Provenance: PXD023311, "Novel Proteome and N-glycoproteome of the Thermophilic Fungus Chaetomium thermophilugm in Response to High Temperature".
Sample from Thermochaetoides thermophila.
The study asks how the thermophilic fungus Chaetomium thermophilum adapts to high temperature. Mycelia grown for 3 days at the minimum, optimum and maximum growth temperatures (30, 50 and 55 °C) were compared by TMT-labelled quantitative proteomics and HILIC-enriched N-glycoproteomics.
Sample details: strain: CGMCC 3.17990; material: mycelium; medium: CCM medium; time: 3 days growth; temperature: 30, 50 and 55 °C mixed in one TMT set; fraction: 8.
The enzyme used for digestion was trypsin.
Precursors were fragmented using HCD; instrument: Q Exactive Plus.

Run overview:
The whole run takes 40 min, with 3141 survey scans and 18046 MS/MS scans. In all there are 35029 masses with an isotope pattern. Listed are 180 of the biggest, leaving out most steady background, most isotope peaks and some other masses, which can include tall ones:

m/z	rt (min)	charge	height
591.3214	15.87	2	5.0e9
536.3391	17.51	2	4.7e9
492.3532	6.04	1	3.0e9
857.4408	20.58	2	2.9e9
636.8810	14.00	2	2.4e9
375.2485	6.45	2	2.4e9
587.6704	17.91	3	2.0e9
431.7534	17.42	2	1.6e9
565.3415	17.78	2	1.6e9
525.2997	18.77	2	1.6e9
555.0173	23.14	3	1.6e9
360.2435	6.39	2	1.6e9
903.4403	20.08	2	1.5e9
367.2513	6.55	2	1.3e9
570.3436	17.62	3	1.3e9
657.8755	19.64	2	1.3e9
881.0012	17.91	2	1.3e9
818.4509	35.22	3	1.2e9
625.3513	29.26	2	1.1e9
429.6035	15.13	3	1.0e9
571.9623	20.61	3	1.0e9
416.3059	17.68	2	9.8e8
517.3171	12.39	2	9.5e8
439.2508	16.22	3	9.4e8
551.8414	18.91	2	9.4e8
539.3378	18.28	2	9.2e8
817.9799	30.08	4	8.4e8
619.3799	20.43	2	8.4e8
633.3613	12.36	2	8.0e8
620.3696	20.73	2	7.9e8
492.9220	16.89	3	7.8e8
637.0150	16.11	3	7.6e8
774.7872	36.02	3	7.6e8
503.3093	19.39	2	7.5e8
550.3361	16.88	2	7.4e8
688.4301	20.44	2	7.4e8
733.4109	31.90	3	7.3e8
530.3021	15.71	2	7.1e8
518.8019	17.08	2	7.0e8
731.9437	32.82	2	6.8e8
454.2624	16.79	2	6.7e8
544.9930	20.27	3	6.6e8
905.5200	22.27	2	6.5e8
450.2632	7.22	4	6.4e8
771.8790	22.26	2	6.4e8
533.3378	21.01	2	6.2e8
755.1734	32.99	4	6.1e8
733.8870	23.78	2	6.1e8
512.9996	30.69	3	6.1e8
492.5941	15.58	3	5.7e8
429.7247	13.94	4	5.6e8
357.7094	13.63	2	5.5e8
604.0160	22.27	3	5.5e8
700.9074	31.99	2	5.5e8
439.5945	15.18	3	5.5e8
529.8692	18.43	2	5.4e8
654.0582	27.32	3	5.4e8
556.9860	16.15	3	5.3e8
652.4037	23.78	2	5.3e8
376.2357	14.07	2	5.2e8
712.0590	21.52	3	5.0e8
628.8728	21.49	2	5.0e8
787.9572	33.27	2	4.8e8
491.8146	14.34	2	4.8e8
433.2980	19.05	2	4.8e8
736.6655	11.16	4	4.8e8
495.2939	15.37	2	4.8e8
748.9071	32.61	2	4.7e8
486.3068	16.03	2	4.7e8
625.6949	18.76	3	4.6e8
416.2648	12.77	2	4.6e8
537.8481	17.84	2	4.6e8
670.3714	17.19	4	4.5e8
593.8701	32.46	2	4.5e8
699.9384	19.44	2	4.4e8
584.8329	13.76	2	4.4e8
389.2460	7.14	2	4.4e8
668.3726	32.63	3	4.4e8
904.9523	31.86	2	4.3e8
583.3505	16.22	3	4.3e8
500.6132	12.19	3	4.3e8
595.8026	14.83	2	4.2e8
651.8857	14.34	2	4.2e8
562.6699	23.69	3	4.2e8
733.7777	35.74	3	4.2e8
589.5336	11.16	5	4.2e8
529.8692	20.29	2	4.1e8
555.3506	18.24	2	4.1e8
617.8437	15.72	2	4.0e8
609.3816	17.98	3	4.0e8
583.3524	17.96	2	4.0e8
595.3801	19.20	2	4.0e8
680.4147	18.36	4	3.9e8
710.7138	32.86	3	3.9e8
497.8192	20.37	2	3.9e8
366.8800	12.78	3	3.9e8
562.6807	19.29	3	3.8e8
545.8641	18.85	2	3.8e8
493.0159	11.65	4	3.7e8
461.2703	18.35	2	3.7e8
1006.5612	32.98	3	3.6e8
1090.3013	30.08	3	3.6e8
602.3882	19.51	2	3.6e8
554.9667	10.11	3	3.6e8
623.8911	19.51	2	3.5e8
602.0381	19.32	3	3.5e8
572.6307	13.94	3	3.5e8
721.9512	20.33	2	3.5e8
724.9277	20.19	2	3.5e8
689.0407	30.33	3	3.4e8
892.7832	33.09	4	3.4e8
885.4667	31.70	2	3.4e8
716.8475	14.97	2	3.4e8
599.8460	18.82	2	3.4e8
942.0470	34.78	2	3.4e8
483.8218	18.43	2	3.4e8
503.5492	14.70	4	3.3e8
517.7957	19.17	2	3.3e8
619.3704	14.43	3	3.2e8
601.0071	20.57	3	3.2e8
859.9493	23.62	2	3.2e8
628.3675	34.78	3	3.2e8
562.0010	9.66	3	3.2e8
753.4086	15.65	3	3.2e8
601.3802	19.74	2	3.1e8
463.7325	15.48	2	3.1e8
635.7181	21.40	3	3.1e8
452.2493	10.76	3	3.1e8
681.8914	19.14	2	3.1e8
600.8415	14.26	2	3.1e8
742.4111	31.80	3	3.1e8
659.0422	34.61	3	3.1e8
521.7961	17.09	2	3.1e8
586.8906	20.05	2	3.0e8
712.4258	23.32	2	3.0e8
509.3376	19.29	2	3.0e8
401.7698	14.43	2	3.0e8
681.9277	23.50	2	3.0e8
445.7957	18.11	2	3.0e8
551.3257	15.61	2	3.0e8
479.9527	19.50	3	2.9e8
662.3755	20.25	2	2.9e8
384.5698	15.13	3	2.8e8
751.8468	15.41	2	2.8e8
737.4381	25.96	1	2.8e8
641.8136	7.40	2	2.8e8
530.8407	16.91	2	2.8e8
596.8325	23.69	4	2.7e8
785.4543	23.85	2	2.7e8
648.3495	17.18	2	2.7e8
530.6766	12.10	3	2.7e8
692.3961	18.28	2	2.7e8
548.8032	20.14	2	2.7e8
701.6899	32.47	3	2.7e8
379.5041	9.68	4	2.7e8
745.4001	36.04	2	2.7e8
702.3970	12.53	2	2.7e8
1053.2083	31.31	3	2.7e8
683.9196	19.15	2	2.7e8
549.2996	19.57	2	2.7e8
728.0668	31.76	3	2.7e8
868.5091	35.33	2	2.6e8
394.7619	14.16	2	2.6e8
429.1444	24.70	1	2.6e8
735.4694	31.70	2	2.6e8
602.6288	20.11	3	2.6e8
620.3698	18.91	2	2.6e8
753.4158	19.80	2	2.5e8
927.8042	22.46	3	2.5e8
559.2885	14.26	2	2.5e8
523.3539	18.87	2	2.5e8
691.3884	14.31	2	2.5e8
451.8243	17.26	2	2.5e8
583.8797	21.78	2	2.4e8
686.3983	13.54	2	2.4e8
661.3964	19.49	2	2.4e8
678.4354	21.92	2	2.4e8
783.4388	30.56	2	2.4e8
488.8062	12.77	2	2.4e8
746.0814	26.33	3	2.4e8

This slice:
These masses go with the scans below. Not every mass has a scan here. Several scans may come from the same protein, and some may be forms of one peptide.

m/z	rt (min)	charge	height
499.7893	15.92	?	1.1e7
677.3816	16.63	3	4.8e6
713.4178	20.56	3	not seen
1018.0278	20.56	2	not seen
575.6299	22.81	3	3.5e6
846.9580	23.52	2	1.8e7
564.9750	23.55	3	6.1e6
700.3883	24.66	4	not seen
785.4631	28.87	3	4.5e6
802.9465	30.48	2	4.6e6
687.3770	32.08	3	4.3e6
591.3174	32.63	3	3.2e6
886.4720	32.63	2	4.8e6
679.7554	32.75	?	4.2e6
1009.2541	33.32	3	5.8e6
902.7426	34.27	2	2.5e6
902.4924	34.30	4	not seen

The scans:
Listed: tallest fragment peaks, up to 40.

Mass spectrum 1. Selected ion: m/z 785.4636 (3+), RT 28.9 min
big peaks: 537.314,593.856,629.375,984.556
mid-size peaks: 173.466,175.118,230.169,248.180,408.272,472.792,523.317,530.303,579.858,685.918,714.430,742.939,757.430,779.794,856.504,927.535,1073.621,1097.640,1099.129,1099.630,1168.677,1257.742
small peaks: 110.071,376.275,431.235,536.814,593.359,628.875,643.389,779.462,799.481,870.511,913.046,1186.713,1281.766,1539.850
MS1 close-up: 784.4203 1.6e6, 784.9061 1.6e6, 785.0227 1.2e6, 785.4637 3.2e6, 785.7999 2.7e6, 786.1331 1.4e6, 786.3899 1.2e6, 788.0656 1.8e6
Annotated peaks: y1 +R 175.12, y3 +QQ 431.24, y4 +V 530.30, y5 +L 643.39, y6 +N 757.43, y7 +L 870.51, y8 +G 927.54, y9 +G 984.56, y10 +L 1097.64, y11 +A 1168.68, y12 +I 1281.77, y14 +EE 1539.85, b3 2+ +[TMT6plex]-K[TMT6plex]LD 408.27, b4 2+ +E 472.79, b5 +E 1073.62, b5 2+ 537.31, b6 +I 1186.71, b6 2+ 593.86, b7 +A 1257.74, b7 2+ 629.38, b8 2+ +L 685.92, b9 2+ +G 714.43, b10 2+ +G 742.94, b11 2+ +L 799.48, b12 2+ +N 856.50, b13 2+ +L 913.05, prec-H2O 3+ 779.46, prec-NH3 3+ 779.79, whole tag 230.17
Sequence: [TMT6plex]-K[TMT6plex]LDEEIALGGLNLVQQR - very strong, 99%
Protein: Vacuolar protein sorting-associated protein 54 (CTHT_0028560, G0S7R6, Chaetomium thermophilum)

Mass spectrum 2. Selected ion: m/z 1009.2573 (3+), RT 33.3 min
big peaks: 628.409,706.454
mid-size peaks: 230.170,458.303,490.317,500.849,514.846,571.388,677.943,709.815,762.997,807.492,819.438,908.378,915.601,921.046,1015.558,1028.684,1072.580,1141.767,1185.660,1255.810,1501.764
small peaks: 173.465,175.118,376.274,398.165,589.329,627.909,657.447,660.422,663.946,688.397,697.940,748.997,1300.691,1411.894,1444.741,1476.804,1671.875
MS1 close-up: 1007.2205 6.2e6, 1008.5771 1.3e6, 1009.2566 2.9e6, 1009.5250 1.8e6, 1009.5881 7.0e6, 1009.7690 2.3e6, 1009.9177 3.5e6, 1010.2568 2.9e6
Annotated peaks: y1 +R 175.12, y5 589.33, y6 +V 688.40, y7 +M 819.44, y9 +PV 1015.56, y10 +G 1072.58, y11 +L 1185.66, y12 +D 1300.69, y14 +GS 1444.74, y15 +G 1501.76, y17 +GI 1671.88, b4 915.60, b4 2+ 458.30, b5 +I 1028.68, b5 2+ 514.85, b6 +I 1141.77, b6 2+ 571.39, b7 +N 1255.81, b7 2+ 628.41, b8 2+ +V 677.94, b9 +G 1411.89, b9 2+ 706.45, b10 2+ +I 763.00, b14 2+ 921.05, b9-NH3 2+ 697.94, whole tag 230.17
Sequence: [TMT6plex]-K[TMT6plex]LTNIINVGIGGSDLGPVMVTEALR - strong, 90%
Protein: Glucose-6-phosphate isomerase (CTHT_0035120, G0S6P5, Chaetomium thermophilum)

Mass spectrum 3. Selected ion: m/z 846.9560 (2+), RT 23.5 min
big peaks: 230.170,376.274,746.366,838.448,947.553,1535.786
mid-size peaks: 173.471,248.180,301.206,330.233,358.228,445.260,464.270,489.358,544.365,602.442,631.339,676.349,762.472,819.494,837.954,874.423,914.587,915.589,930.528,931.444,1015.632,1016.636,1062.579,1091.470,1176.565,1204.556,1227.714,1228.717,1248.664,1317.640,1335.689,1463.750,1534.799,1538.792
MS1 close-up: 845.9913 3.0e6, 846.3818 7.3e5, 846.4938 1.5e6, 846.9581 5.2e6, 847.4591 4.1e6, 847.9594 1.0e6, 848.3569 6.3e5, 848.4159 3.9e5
Annotated peaks: y1 +K[TMT6plex] 376.27, y2 +L 489.36, y3 +L 602.44, y4 +C[Carbamidomethyl] 762.47, y5 +G 819.49, y6 +Q 947.55, y7 +D 1062.58, y8 +W 1248.66, y9 +S 1335.69, b1 +[TMT6plex]-Q 358.23, b2 +S 445.26, b3 +W 631.34, b4 +D 746.37, b5 +Q 874.42, b6 +G 931.44, b7 +C[Carbamidomethyl] 1091.47, b8 +L 1204.56, b9 +L 1317.64, y6-NH3 930.53, a1 330.23, a8 1176.57, prec-H2O 2+ 837.95, prec-NH3 2+ 838.45, whole tag 230.17
Sequence: [TMT6plex]-QSWDQGC[Carbamidomethyl]LLK[TMT6plex] - very strong, 99%
Protein: Uncharacterized protein (CTHT_0054070, G0SBM1, Chaetomium thermophilum)
Likely co-fragmented peptide: [TMT6plex]-AYPDTPSQLLK[TMT6plex] [z=2] - b2 464.27, b4 676.35, y6 914.59, y7 1015.63, y9 1227.71

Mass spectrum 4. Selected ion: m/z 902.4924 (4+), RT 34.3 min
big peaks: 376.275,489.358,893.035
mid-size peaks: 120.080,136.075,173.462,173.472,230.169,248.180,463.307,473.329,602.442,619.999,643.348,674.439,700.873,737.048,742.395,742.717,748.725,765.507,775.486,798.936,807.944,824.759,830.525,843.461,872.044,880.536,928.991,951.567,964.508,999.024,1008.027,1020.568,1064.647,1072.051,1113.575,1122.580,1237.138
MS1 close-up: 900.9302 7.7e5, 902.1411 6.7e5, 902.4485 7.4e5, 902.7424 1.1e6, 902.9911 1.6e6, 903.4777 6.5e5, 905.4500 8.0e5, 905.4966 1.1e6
Annotated peaks: y1 +K[TMT6plex] 376.28, y2 +I 489.36, y3 +L 602.44, y4 +Y 765.51, y5 +D 880.54, y6 +A 951.57, y7 +L 1064.65, b11 2+ 700.87, b13 2+ +TI 807.94, b14 2+ +A 843.46, b16 2+ +GN 928.99, b17 2+ +A 964.51, b17 3+ 643.35, b18 2+ +S 1008.03, b19 2+ +Q 1072.05, b20 2+ +T 1122.58, b20 3+ 748.73, b22 3+ +VE 824.76, b12-H2O 2+ 742.40, b13-H2O 2+ 798.94, b18-H2O 2+ 999.02, b20-H2O 2+ 1113.58, imm. Y 136.08, whole tag 230.17
Sequence: [TMT6plex]-QAILIGHHGEN[Deamidated]TIAGNASQTVEALADYLIK[TMT6plex] - moderate, 65%; [TMT6plex]-Q[Deamidated]AILIGHHGENTIAGNASQTVEALADYLIK[TMT6plex] - very weak, 30%
Protein: Profilin (CTHT_0032700, G0S593, Chaetomium thermophilum)

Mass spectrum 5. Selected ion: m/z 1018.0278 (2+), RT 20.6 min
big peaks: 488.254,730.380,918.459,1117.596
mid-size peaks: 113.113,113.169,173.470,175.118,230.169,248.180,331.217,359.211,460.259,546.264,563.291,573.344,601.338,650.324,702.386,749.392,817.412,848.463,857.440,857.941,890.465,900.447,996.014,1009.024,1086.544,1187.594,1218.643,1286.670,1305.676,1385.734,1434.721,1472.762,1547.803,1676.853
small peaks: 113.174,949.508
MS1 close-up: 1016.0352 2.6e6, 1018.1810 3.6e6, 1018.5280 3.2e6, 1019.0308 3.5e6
Annotated peaks: y1 +R 175.12, y5 563.29, y6 +S 650.32, y7 +V 749.39, y8 +V 848.46, y9 +T 949.51, y11 +PA 1117.60, y12 +T 1218.64, y13 +S 1305.68, y14 +E 1434.72, y15 +L 1547.80, y16 +E 1676.85, b1 +[TMT6plex]-E 359.21, b2 +E 488.25, b3 +L 601.34, b4 +E 730.38, b5 +S 817.41, b6 +T 918.46, b8 +PA 1086.54, b9 +T 1187.59, b10 +V 1286.67, b11 +V 1385.73, b12 +S 1472.76, y5-NH3 546.26, b6-H2O 900.45, a1 331.22, a2 460.26, a3 573.34, a4 702.39, a6 890.47, prec-H2O 2+ 1009.02, whole tag 230.17
Sequence: [TMT6plex]-EELESTPATVVSPYAGR - very strong, 99%
Protein: Uncharacterized protein (CTHT_0054070, G0SBM1, Chaetomium thermophilum)

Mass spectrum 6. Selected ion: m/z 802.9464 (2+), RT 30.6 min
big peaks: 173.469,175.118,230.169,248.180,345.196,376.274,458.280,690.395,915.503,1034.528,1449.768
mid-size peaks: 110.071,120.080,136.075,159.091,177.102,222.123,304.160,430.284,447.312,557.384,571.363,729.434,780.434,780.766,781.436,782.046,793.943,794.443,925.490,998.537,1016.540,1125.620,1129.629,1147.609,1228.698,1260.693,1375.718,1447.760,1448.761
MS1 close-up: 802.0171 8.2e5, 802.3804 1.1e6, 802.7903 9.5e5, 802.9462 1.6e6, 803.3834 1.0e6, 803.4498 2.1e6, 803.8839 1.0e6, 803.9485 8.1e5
Annotated peaks: y1 +R 175.12, y6 690.40, y10 1034.53, y11 +L 1147.61, y12 +L 1260.69, b1 +[TMT6plex]-D 345.20, b2 +L 458.28, b3 +L 571.36, b5 +GT 729.43, b7 +AD 915.50, b8 +T 1016.54, b9 +I 1129.63, b10 +V 1228.70, b8-H2O 998.54, a2 430.28, prec-H2O 2+ 793.94, whole tag 230.17, prec-H2O 2+ isotope 794.44
Sequence: [TMT6plex]-DLLGTADTIVAMR - very strong, 99%
Protein: Conserved oligomeric Golgi complex subunit 1 (CTHT_0025570, G0S605, Chaetomium thermophilum)

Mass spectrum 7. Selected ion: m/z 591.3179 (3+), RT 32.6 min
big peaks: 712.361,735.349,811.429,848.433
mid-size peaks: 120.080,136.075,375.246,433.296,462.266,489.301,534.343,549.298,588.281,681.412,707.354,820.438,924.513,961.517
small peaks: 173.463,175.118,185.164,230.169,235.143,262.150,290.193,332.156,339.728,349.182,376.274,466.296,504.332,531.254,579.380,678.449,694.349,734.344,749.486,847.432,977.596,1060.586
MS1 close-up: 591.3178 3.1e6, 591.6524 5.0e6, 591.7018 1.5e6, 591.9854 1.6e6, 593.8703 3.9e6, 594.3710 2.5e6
Annotated peaks: y1 +R 175.12, y2 +S 262.15, y3 +S 349.18, y4 +I 462.27, y5 +S 549.30, y6 +Y 712.36, y7 +V 811.43, y8 +L 924.51, b4 588.28, b5 +F 735.35, b6 +L 848.43, b7 +L 961.52, b8 +V 1060.59, y3-NH3 332.16, y6-H2O 694.35, a5 707.35, a6 820.44, imm. F 120.08, imm. Y 136.08, whole tag 230.17
Sequence: [TMT6plex]-DGEGFLLVYSISSR - very strong, 99%
Protein: Ras-like protein (CTHT_0051640, G0SDF9, Chaetomium thermophilum)

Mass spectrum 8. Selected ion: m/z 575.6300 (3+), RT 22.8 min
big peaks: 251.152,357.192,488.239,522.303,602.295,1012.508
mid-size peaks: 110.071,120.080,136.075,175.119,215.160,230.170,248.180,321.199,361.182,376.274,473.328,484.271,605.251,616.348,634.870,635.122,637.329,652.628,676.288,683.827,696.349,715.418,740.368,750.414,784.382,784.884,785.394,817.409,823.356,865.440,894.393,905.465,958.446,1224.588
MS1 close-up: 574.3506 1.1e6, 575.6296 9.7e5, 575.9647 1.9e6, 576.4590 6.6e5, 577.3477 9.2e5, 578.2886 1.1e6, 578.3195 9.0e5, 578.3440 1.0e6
Annotated peaks: y1 +R 175.12, y4 +YIA 522.30, y5 +D 637.33, y6 +L 750.41, y7 +D 865.44, y8 +F 1012.51, y10 +PD 1224.59, b2 2+ +[TMT6plex]-RD 251.15, b4 2+ +PD 357.19, b6 2+ +FD 488.24, b8 2+ +LD 602.30, b9 2+ +Y 683.83, b10 2+ +I 740.37, b2-NH3 484.27, b4-NH3 696.35, b6-NH3 958.45, imm. F 120.08, imm. Y 136.08, whole tag 230.17
Sequence: [TMT6plex]-RDPDFDLDYIAR - very strong, 99%
Protein: Membrane-spanning ATPase-like protein (CTHT_0034230, G0S654, Chaetomium thermophilum)

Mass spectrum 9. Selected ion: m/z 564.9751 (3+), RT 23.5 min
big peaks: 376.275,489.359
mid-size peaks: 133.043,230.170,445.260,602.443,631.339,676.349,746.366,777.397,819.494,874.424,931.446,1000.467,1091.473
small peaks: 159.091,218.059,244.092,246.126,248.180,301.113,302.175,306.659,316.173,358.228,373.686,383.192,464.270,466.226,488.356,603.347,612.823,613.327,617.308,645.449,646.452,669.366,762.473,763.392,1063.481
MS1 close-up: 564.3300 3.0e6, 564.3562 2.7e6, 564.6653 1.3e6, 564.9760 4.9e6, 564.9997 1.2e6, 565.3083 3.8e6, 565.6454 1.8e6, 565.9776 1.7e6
The same neutral mass as scan 3, at another charge and at about the same time. Recurring here: that scan's b5, b6, b7, y1, y2, y3, y4 and y5.
Annotated peaks: y1 +K[TMT6plex] 376.28, y2 +L 489.36, y3 +L 602.44, y4 +C[Carbamidomethyl] 762.47, y5 +G 819.49, b1 +[TMT6plex]-Q 358.23, b2 +S 445.26, b3 +W 631.34, b4 +D 746.37, b5 +Q 874.42, b6 +G 931.45, b7 +C[Carbamidomethyl] 1091.47, b3-H2O 613.33, a3 603.35, a7 1063.48, internal GC[Carbamidomethyl] 218.06, internal DQ 244.09, internal DQG 301.11, imm. C(cam) 133.04, imm. W 159.09, whole tag 230.17
Sequence: [TMT6plex]-QSWDQGC[Carbamidomethyl]LLK[TMT6plex] - very strong, 99%
Protein: Uncharacterized protein (CTHT_0054070, G0SBM1, Chaetomium thermophilum)

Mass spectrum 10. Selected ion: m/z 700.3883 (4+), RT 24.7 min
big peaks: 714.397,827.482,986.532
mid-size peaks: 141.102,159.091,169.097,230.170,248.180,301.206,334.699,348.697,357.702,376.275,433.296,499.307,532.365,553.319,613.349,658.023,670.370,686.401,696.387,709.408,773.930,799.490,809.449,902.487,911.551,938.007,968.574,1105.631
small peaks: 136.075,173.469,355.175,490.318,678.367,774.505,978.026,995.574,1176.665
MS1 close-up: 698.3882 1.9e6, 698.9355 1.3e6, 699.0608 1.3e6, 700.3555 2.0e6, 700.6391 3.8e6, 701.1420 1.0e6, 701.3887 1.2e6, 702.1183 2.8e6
Annotated peaks: y1 +K[TMT6plex] 376.28, y2 +G 433.30, y3 +V 532.37, y6 +HEI 911.55, y7 +H[Carbamidomethyl] 1105.63, y7 2+ 553.32, y8 +A 1176.67, y10 2+ +LQ 709.41, y11 2+ +E 773.93, y12 2+ +A 809.45, y13 2+ +W 902.49, y14 2+ +A 938.01, y15 2+ +P 986.53, y15 3+ 658.02, b1 +[TMT6plex]-A 301.21, b3 +PT 499.31, b4 +N 613.35, b5 +T 714.40, b6 +L 827.48, b8 +PA 995.57, y15-NH3 2+ 978.03, b5-H2O 696.39, a5 686.40, a6 799.49, internal PA-CO 141.10, internal PA 169.10, internal PAW 355.18, imm. W 159.09, whole tag 230.17
Sequence: [TMT6plex]-APTNTLPAWAELQAH[Carbamidomethyl]HEIVGK[TMT6plex] - weak, 50%; [TMT6plex]-APTNTLPAWAELQAHH[Carbamidomethyl]EIVGK[TMT6plex] - very weak, 20%; other - very weak, 30%
Protein: Glucose-6-phosphate isomerase (CTHT_0035120, G0S6P5, Chaetomium thermophilum), if the peptide is right

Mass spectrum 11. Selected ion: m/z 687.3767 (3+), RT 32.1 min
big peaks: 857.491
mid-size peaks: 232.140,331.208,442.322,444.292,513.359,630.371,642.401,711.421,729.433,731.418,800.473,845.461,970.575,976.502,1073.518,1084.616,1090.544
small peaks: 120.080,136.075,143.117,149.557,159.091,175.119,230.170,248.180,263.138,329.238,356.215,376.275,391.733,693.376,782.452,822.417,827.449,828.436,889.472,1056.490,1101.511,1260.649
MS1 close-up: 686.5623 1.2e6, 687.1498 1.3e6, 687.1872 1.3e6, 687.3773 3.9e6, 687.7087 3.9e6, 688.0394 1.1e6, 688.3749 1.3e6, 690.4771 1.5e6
Annotated peaks: y1 +R 175.12, y2 +G 232.14, y3 +V 331.21, y4 +I 444.29, y5 +W 630.37, y6 +T 731.42, y7 +N 845.46, y8 +M 976.50, y9 +N 1090.54, y11 +GI 1260.65, b1 +[TMT6plex]-V 329.24, b2 +L 442.32, b3 +A 513.36, b4 +E 642.40, b5 +S 729.43, b6 +A 800.47, b7 +G 857.49, b8 +I 970.58, b9 +N 1084.62, y7-H2O 827.45, y7-NH3 828.44, y9-NH3 1073.52, b5-H2O 711.42, b6-H2O 782.45, imm. W 159.09, whole tag 230.17
Sequence: [TMT6plex]-VLAESAGINMNTWIVGR - very strong, 99%
Protein: Large ribosomal subunit protein mL46 (CTHT_0026130, G0S6B2, Chaetomium thermophilum)
Likely co-fragmented peptide: [TMT6plex]-STAGFEM[Oxidation]SLAQSLDSIR [z=3] - b5 693.38, b6 822.42, y8 889.47, b8 1056.49

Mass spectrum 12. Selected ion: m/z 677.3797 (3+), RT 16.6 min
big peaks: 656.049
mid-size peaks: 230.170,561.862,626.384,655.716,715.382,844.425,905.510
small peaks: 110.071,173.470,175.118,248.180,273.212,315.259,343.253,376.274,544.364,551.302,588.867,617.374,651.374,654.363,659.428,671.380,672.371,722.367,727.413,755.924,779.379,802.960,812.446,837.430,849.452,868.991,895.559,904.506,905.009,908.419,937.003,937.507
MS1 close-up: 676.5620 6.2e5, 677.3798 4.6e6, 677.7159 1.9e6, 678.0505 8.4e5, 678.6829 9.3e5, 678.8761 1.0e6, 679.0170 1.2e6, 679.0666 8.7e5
Annotated peaks: y1 +K[TMT6plex] 376.27, y4 +PVS 659.43, y8 2+ 561.86, y9 2+ +E 626.38, y11 2+ +SD 727.41, b1 +[TMT6plex]-L 343.25, b5 779.38, b6 +E 908.42, y3-H2O 544.36, y6-NH3 895.56, y9-H2O 2+ 617.37, b5-CH4SO 715.38, b6-CH4SO 844.43, a1 315.26, prec-CH4SO 3+ 656.05, prec-H2O 3+ 671.38, whole tag 230.17
Sequence: [TMT6plex]-LSM[Oxidation]SDEPLPRPVSK[TMT6plex] - strong, 90%
Protein: Large ribosomal subunit protein uL29m (CTHT_0029680, G0S8F3, Chaetomium thermophilum)

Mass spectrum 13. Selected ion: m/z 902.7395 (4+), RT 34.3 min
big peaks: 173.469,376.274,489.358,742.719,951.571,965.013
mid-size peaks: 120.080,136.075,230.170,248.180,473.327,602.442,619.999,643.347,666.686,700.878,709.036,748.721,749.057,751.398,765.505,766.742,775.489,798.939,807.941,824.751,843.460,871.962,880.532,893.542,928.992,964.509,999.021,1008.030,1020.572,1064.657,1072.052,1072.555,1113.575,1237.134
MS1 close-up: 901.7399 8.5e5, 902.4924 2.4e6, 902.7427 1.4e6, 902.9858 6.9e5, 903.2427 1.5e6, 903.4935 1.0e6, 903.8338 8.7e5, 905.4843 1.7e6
Annotated peaks: y1 +K[TMT6plex] 376.27, y2 +I 489.36, y3 +L 602.44, y4 +Y 765.51, y5 +D 880.53, y6 +A 951.57, y7 +L 1064.66, b11 2+ 700.88, b12 2+ +T 751.40, b13 2+ +I 807.94, b14 2+ +A 843.46, b16 2+ +GN 928.99, b17 2+ +A 964.51, b17 3+ 643.35, b18 2+ +S 1008.03, b19 2+ +Q 1072.05, b20 3+ +T 748.72, b22 3+ +VE 824.75, b13-H2O 2+ 798.94, b18-H2O 2+ 999.02, b20-H2O 2+ 1113.58, imm. Y 136.08, whole tag 230.17, b20 3+ isotope 749.06, b17 2+ isotope 965.01, b19 2+ isotope 1072.56
Sequence: [TMT6plex]-QAILIGHHGEN[Deamidated]TIAGNASQTVEALADYLIK[TMT6plex] picked at isotope +1 - weak, 55%; [TMT6plex]-Q[Deamidated]AILIGHHGENTIAGNASQTVEALADYLIK[TMT6plex] picked at isotope +1 - very weak, 35%
Protein: Profilin (CTHT_0032700, G0S593, Chaetomium thermophilum)

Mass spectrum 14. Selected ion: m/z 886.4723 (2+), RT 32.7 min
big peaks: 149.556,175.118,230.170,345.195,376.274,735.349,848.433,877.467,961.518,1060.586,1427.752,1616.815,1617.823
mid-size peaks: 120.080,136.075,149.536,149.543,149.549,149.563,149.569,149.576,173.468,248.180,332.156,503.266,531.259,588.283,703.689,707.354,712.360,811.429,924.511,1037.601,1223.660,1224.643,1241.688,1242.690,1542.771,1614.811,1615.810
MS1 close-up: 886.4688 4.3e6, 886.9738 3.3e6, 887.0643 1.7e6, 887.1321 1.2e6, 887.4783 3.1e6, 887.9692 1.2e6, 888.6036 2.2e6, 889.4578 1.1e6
The same neutral mass as scan 7, at another charge and at about the same time. The peaks in common include that scan's b5, b6, b7, b8, y1, y6, y7 and y8.
Annotated peaks: y1 +R 175.12, y6 712.36, y7 +V 811.43, y8 +L 924.51, y9 +L 1037.60, y11 +GF 1241.69, y13 +GE 1427.75, b1 +[TMT6plex]-D 345.20, b3 +GE 531.26, b4 +G 588.28, b5 +F 735.35, b6 +L 848.43, b7 +L 961.52, b8 +V 1060.59, b9 +Y 1223.66, y3-NH3 332.16, a3 503.27, a5 707.35, prec-H2O 2+ 877.47, imm. F 120.08, imm. Y 136.08, whole tag 230.17, y11 isotope 1242.69
Sequence: [TMT6plex]-DGEGFLLVYSISSR - very strong, 99%
Protein: Ras-like protein (CTHT_0051640, G0SDF9, Chaetomium thermophilum)

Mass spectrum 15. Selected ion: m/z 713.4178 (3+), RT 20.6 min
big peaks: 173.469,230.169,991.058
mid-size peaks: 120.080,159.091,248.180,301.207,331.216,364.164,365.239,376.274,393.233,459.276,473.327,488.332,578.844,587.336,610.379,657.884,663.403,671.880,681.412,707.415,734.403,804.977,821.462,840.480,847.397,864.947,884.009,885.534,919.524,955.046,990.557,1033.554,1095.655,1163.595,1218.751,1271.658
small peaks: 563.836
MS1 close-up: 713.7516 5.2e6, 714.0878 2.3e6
Annotated peaks: y1 +K[TMT6plex] 376.27, y4 2+ +ELK[TMT6plex] 488.33, y7 +GAD 1218.75, y11 2+ 804.98, y12 2+ +A 840.48, y13 2+ +S 884.01, y14 2+ +A 919.52, b1 +[TMT6plex]-A 301.21, b3 +AS 459.28, b5 +AG 587.34, b6 +F 734.40, b11 1163.60, prec-H2O 3+ 707.42, imm. F 120.08, whole tag 230.17
Sequence: [TMT6plex]-AASAGFSVGADELK[TMT6plex]K[TMT6plex] - very strong, 99%
Protein: Profilin (CTHT_0032700, G0S593, Chaetomium thermophilum)

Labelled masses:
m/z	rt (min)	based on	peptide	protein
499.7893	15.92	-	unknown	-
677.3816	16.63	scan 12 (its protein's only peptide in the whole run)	[TMT6plex]-LSM[Oxidation]SDEPLPRPVSK[TMT6plex]	Large ribosomal subunit protein uL29m (G0S8F3) (rests on one peptide)
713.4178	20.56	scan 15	[TMT6plex]-AASAGFSVGADELK[TMT6plex]K[TMT6plex]	Profilin (G0S593)
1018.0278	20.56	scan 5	[TMT6plex]-EELESTPATVVSPYAGR	Uncharacterized protein (G0SBM1)
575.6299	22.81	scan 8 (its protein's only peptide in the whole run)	[TMT6plex]-RDPDFDLDYIAR	Membrane-spanning ATPase-like protein (G0S654) (rests on one peptide)
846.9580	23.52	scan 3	[TMT6plex]-QSWDQGC[Carbamidomethyl]LLK[TMT6plex]	Uncharacterized protein (G0SBM1)
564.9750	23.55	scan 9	[TMT6plex]-QSWDQGC[Carbamidomethyl]LLK[TMT6plex]	Uncharacterized protein (G0SBM1)
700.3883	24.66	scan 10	[TMT6plex]-APTNTLPAWAELQAH[Carbamidomethyl]HEIVGK[TMT6plex] (uncertain)	Glucose-6-phosphate isomerase (G0S6P5), if the peptide is right
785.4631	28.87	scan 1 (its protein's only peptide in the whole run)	[TMT6plex]-K[TMT6plex]LDEEIALGGLNLVQQR	Vacuolar protein sorting-associated protein 54 (G0S7R6) (rests on one peptide)
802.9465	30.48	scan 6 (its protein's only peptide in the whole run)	[TMT6plex]-DLLGTADTIVAMR	Conserved oligomeric Golgi complex subunit 1 (G0S605) (rests on one peptide)
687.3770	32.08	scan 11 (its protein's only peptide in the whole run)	[TMT6plex]-VLAESAGINMNTWIVGR	Large ribosomal subunit protein mL46 (G0S6B2) (rests on one peptide)
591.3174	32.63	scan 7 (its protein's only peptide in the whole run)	[TMT6plex]-DGEGFLLVYSISSR	Ras-like protein (G0SDF9) (rests on one peptide)
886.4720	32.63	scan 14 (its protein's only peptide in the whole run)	[TMT6plex]-DGEGFLLVYSISSR	Ras-like protein (G0SDF9) (rests on one peptide)
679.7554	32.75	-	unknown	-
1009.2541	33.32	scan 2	[TMT6plex]-K[TMT6plex]LTNIINVGIGGSDLGPVMVTEALR	Glucose-6-phosphate isomerase (G0S6P5)
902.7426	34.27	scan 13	[TMT6plex]-QAILIGHHGEN[Deamidated]TIAGNASQTVEALADYLIK[TMT6plex] picked at isotope +1 (uncertain)	Profilin (G0S593)
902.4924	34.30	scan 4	[TMT6plex]-QAILIGHHGEN[Deamidated]TIAGNASQTVEALADYLIK[TMT6plex] (site uncertain)	Profilin (G0S593)

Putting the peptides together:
- Scans 3, 5 and 9: 2 peptides of Uncharacterized protein (CTHT_0054070, G0SBM1, Chaetomium thermophilum). These scans cover residues 120-129 and 196-212 of its 582 residues.
- Scans 4, 13 and 15: 2 peptides of Profilin (CTHT_0032700, G0S593, Chaetomium thermophilum). These scans cover residues 32-46 and 105-134 of its 137 residues.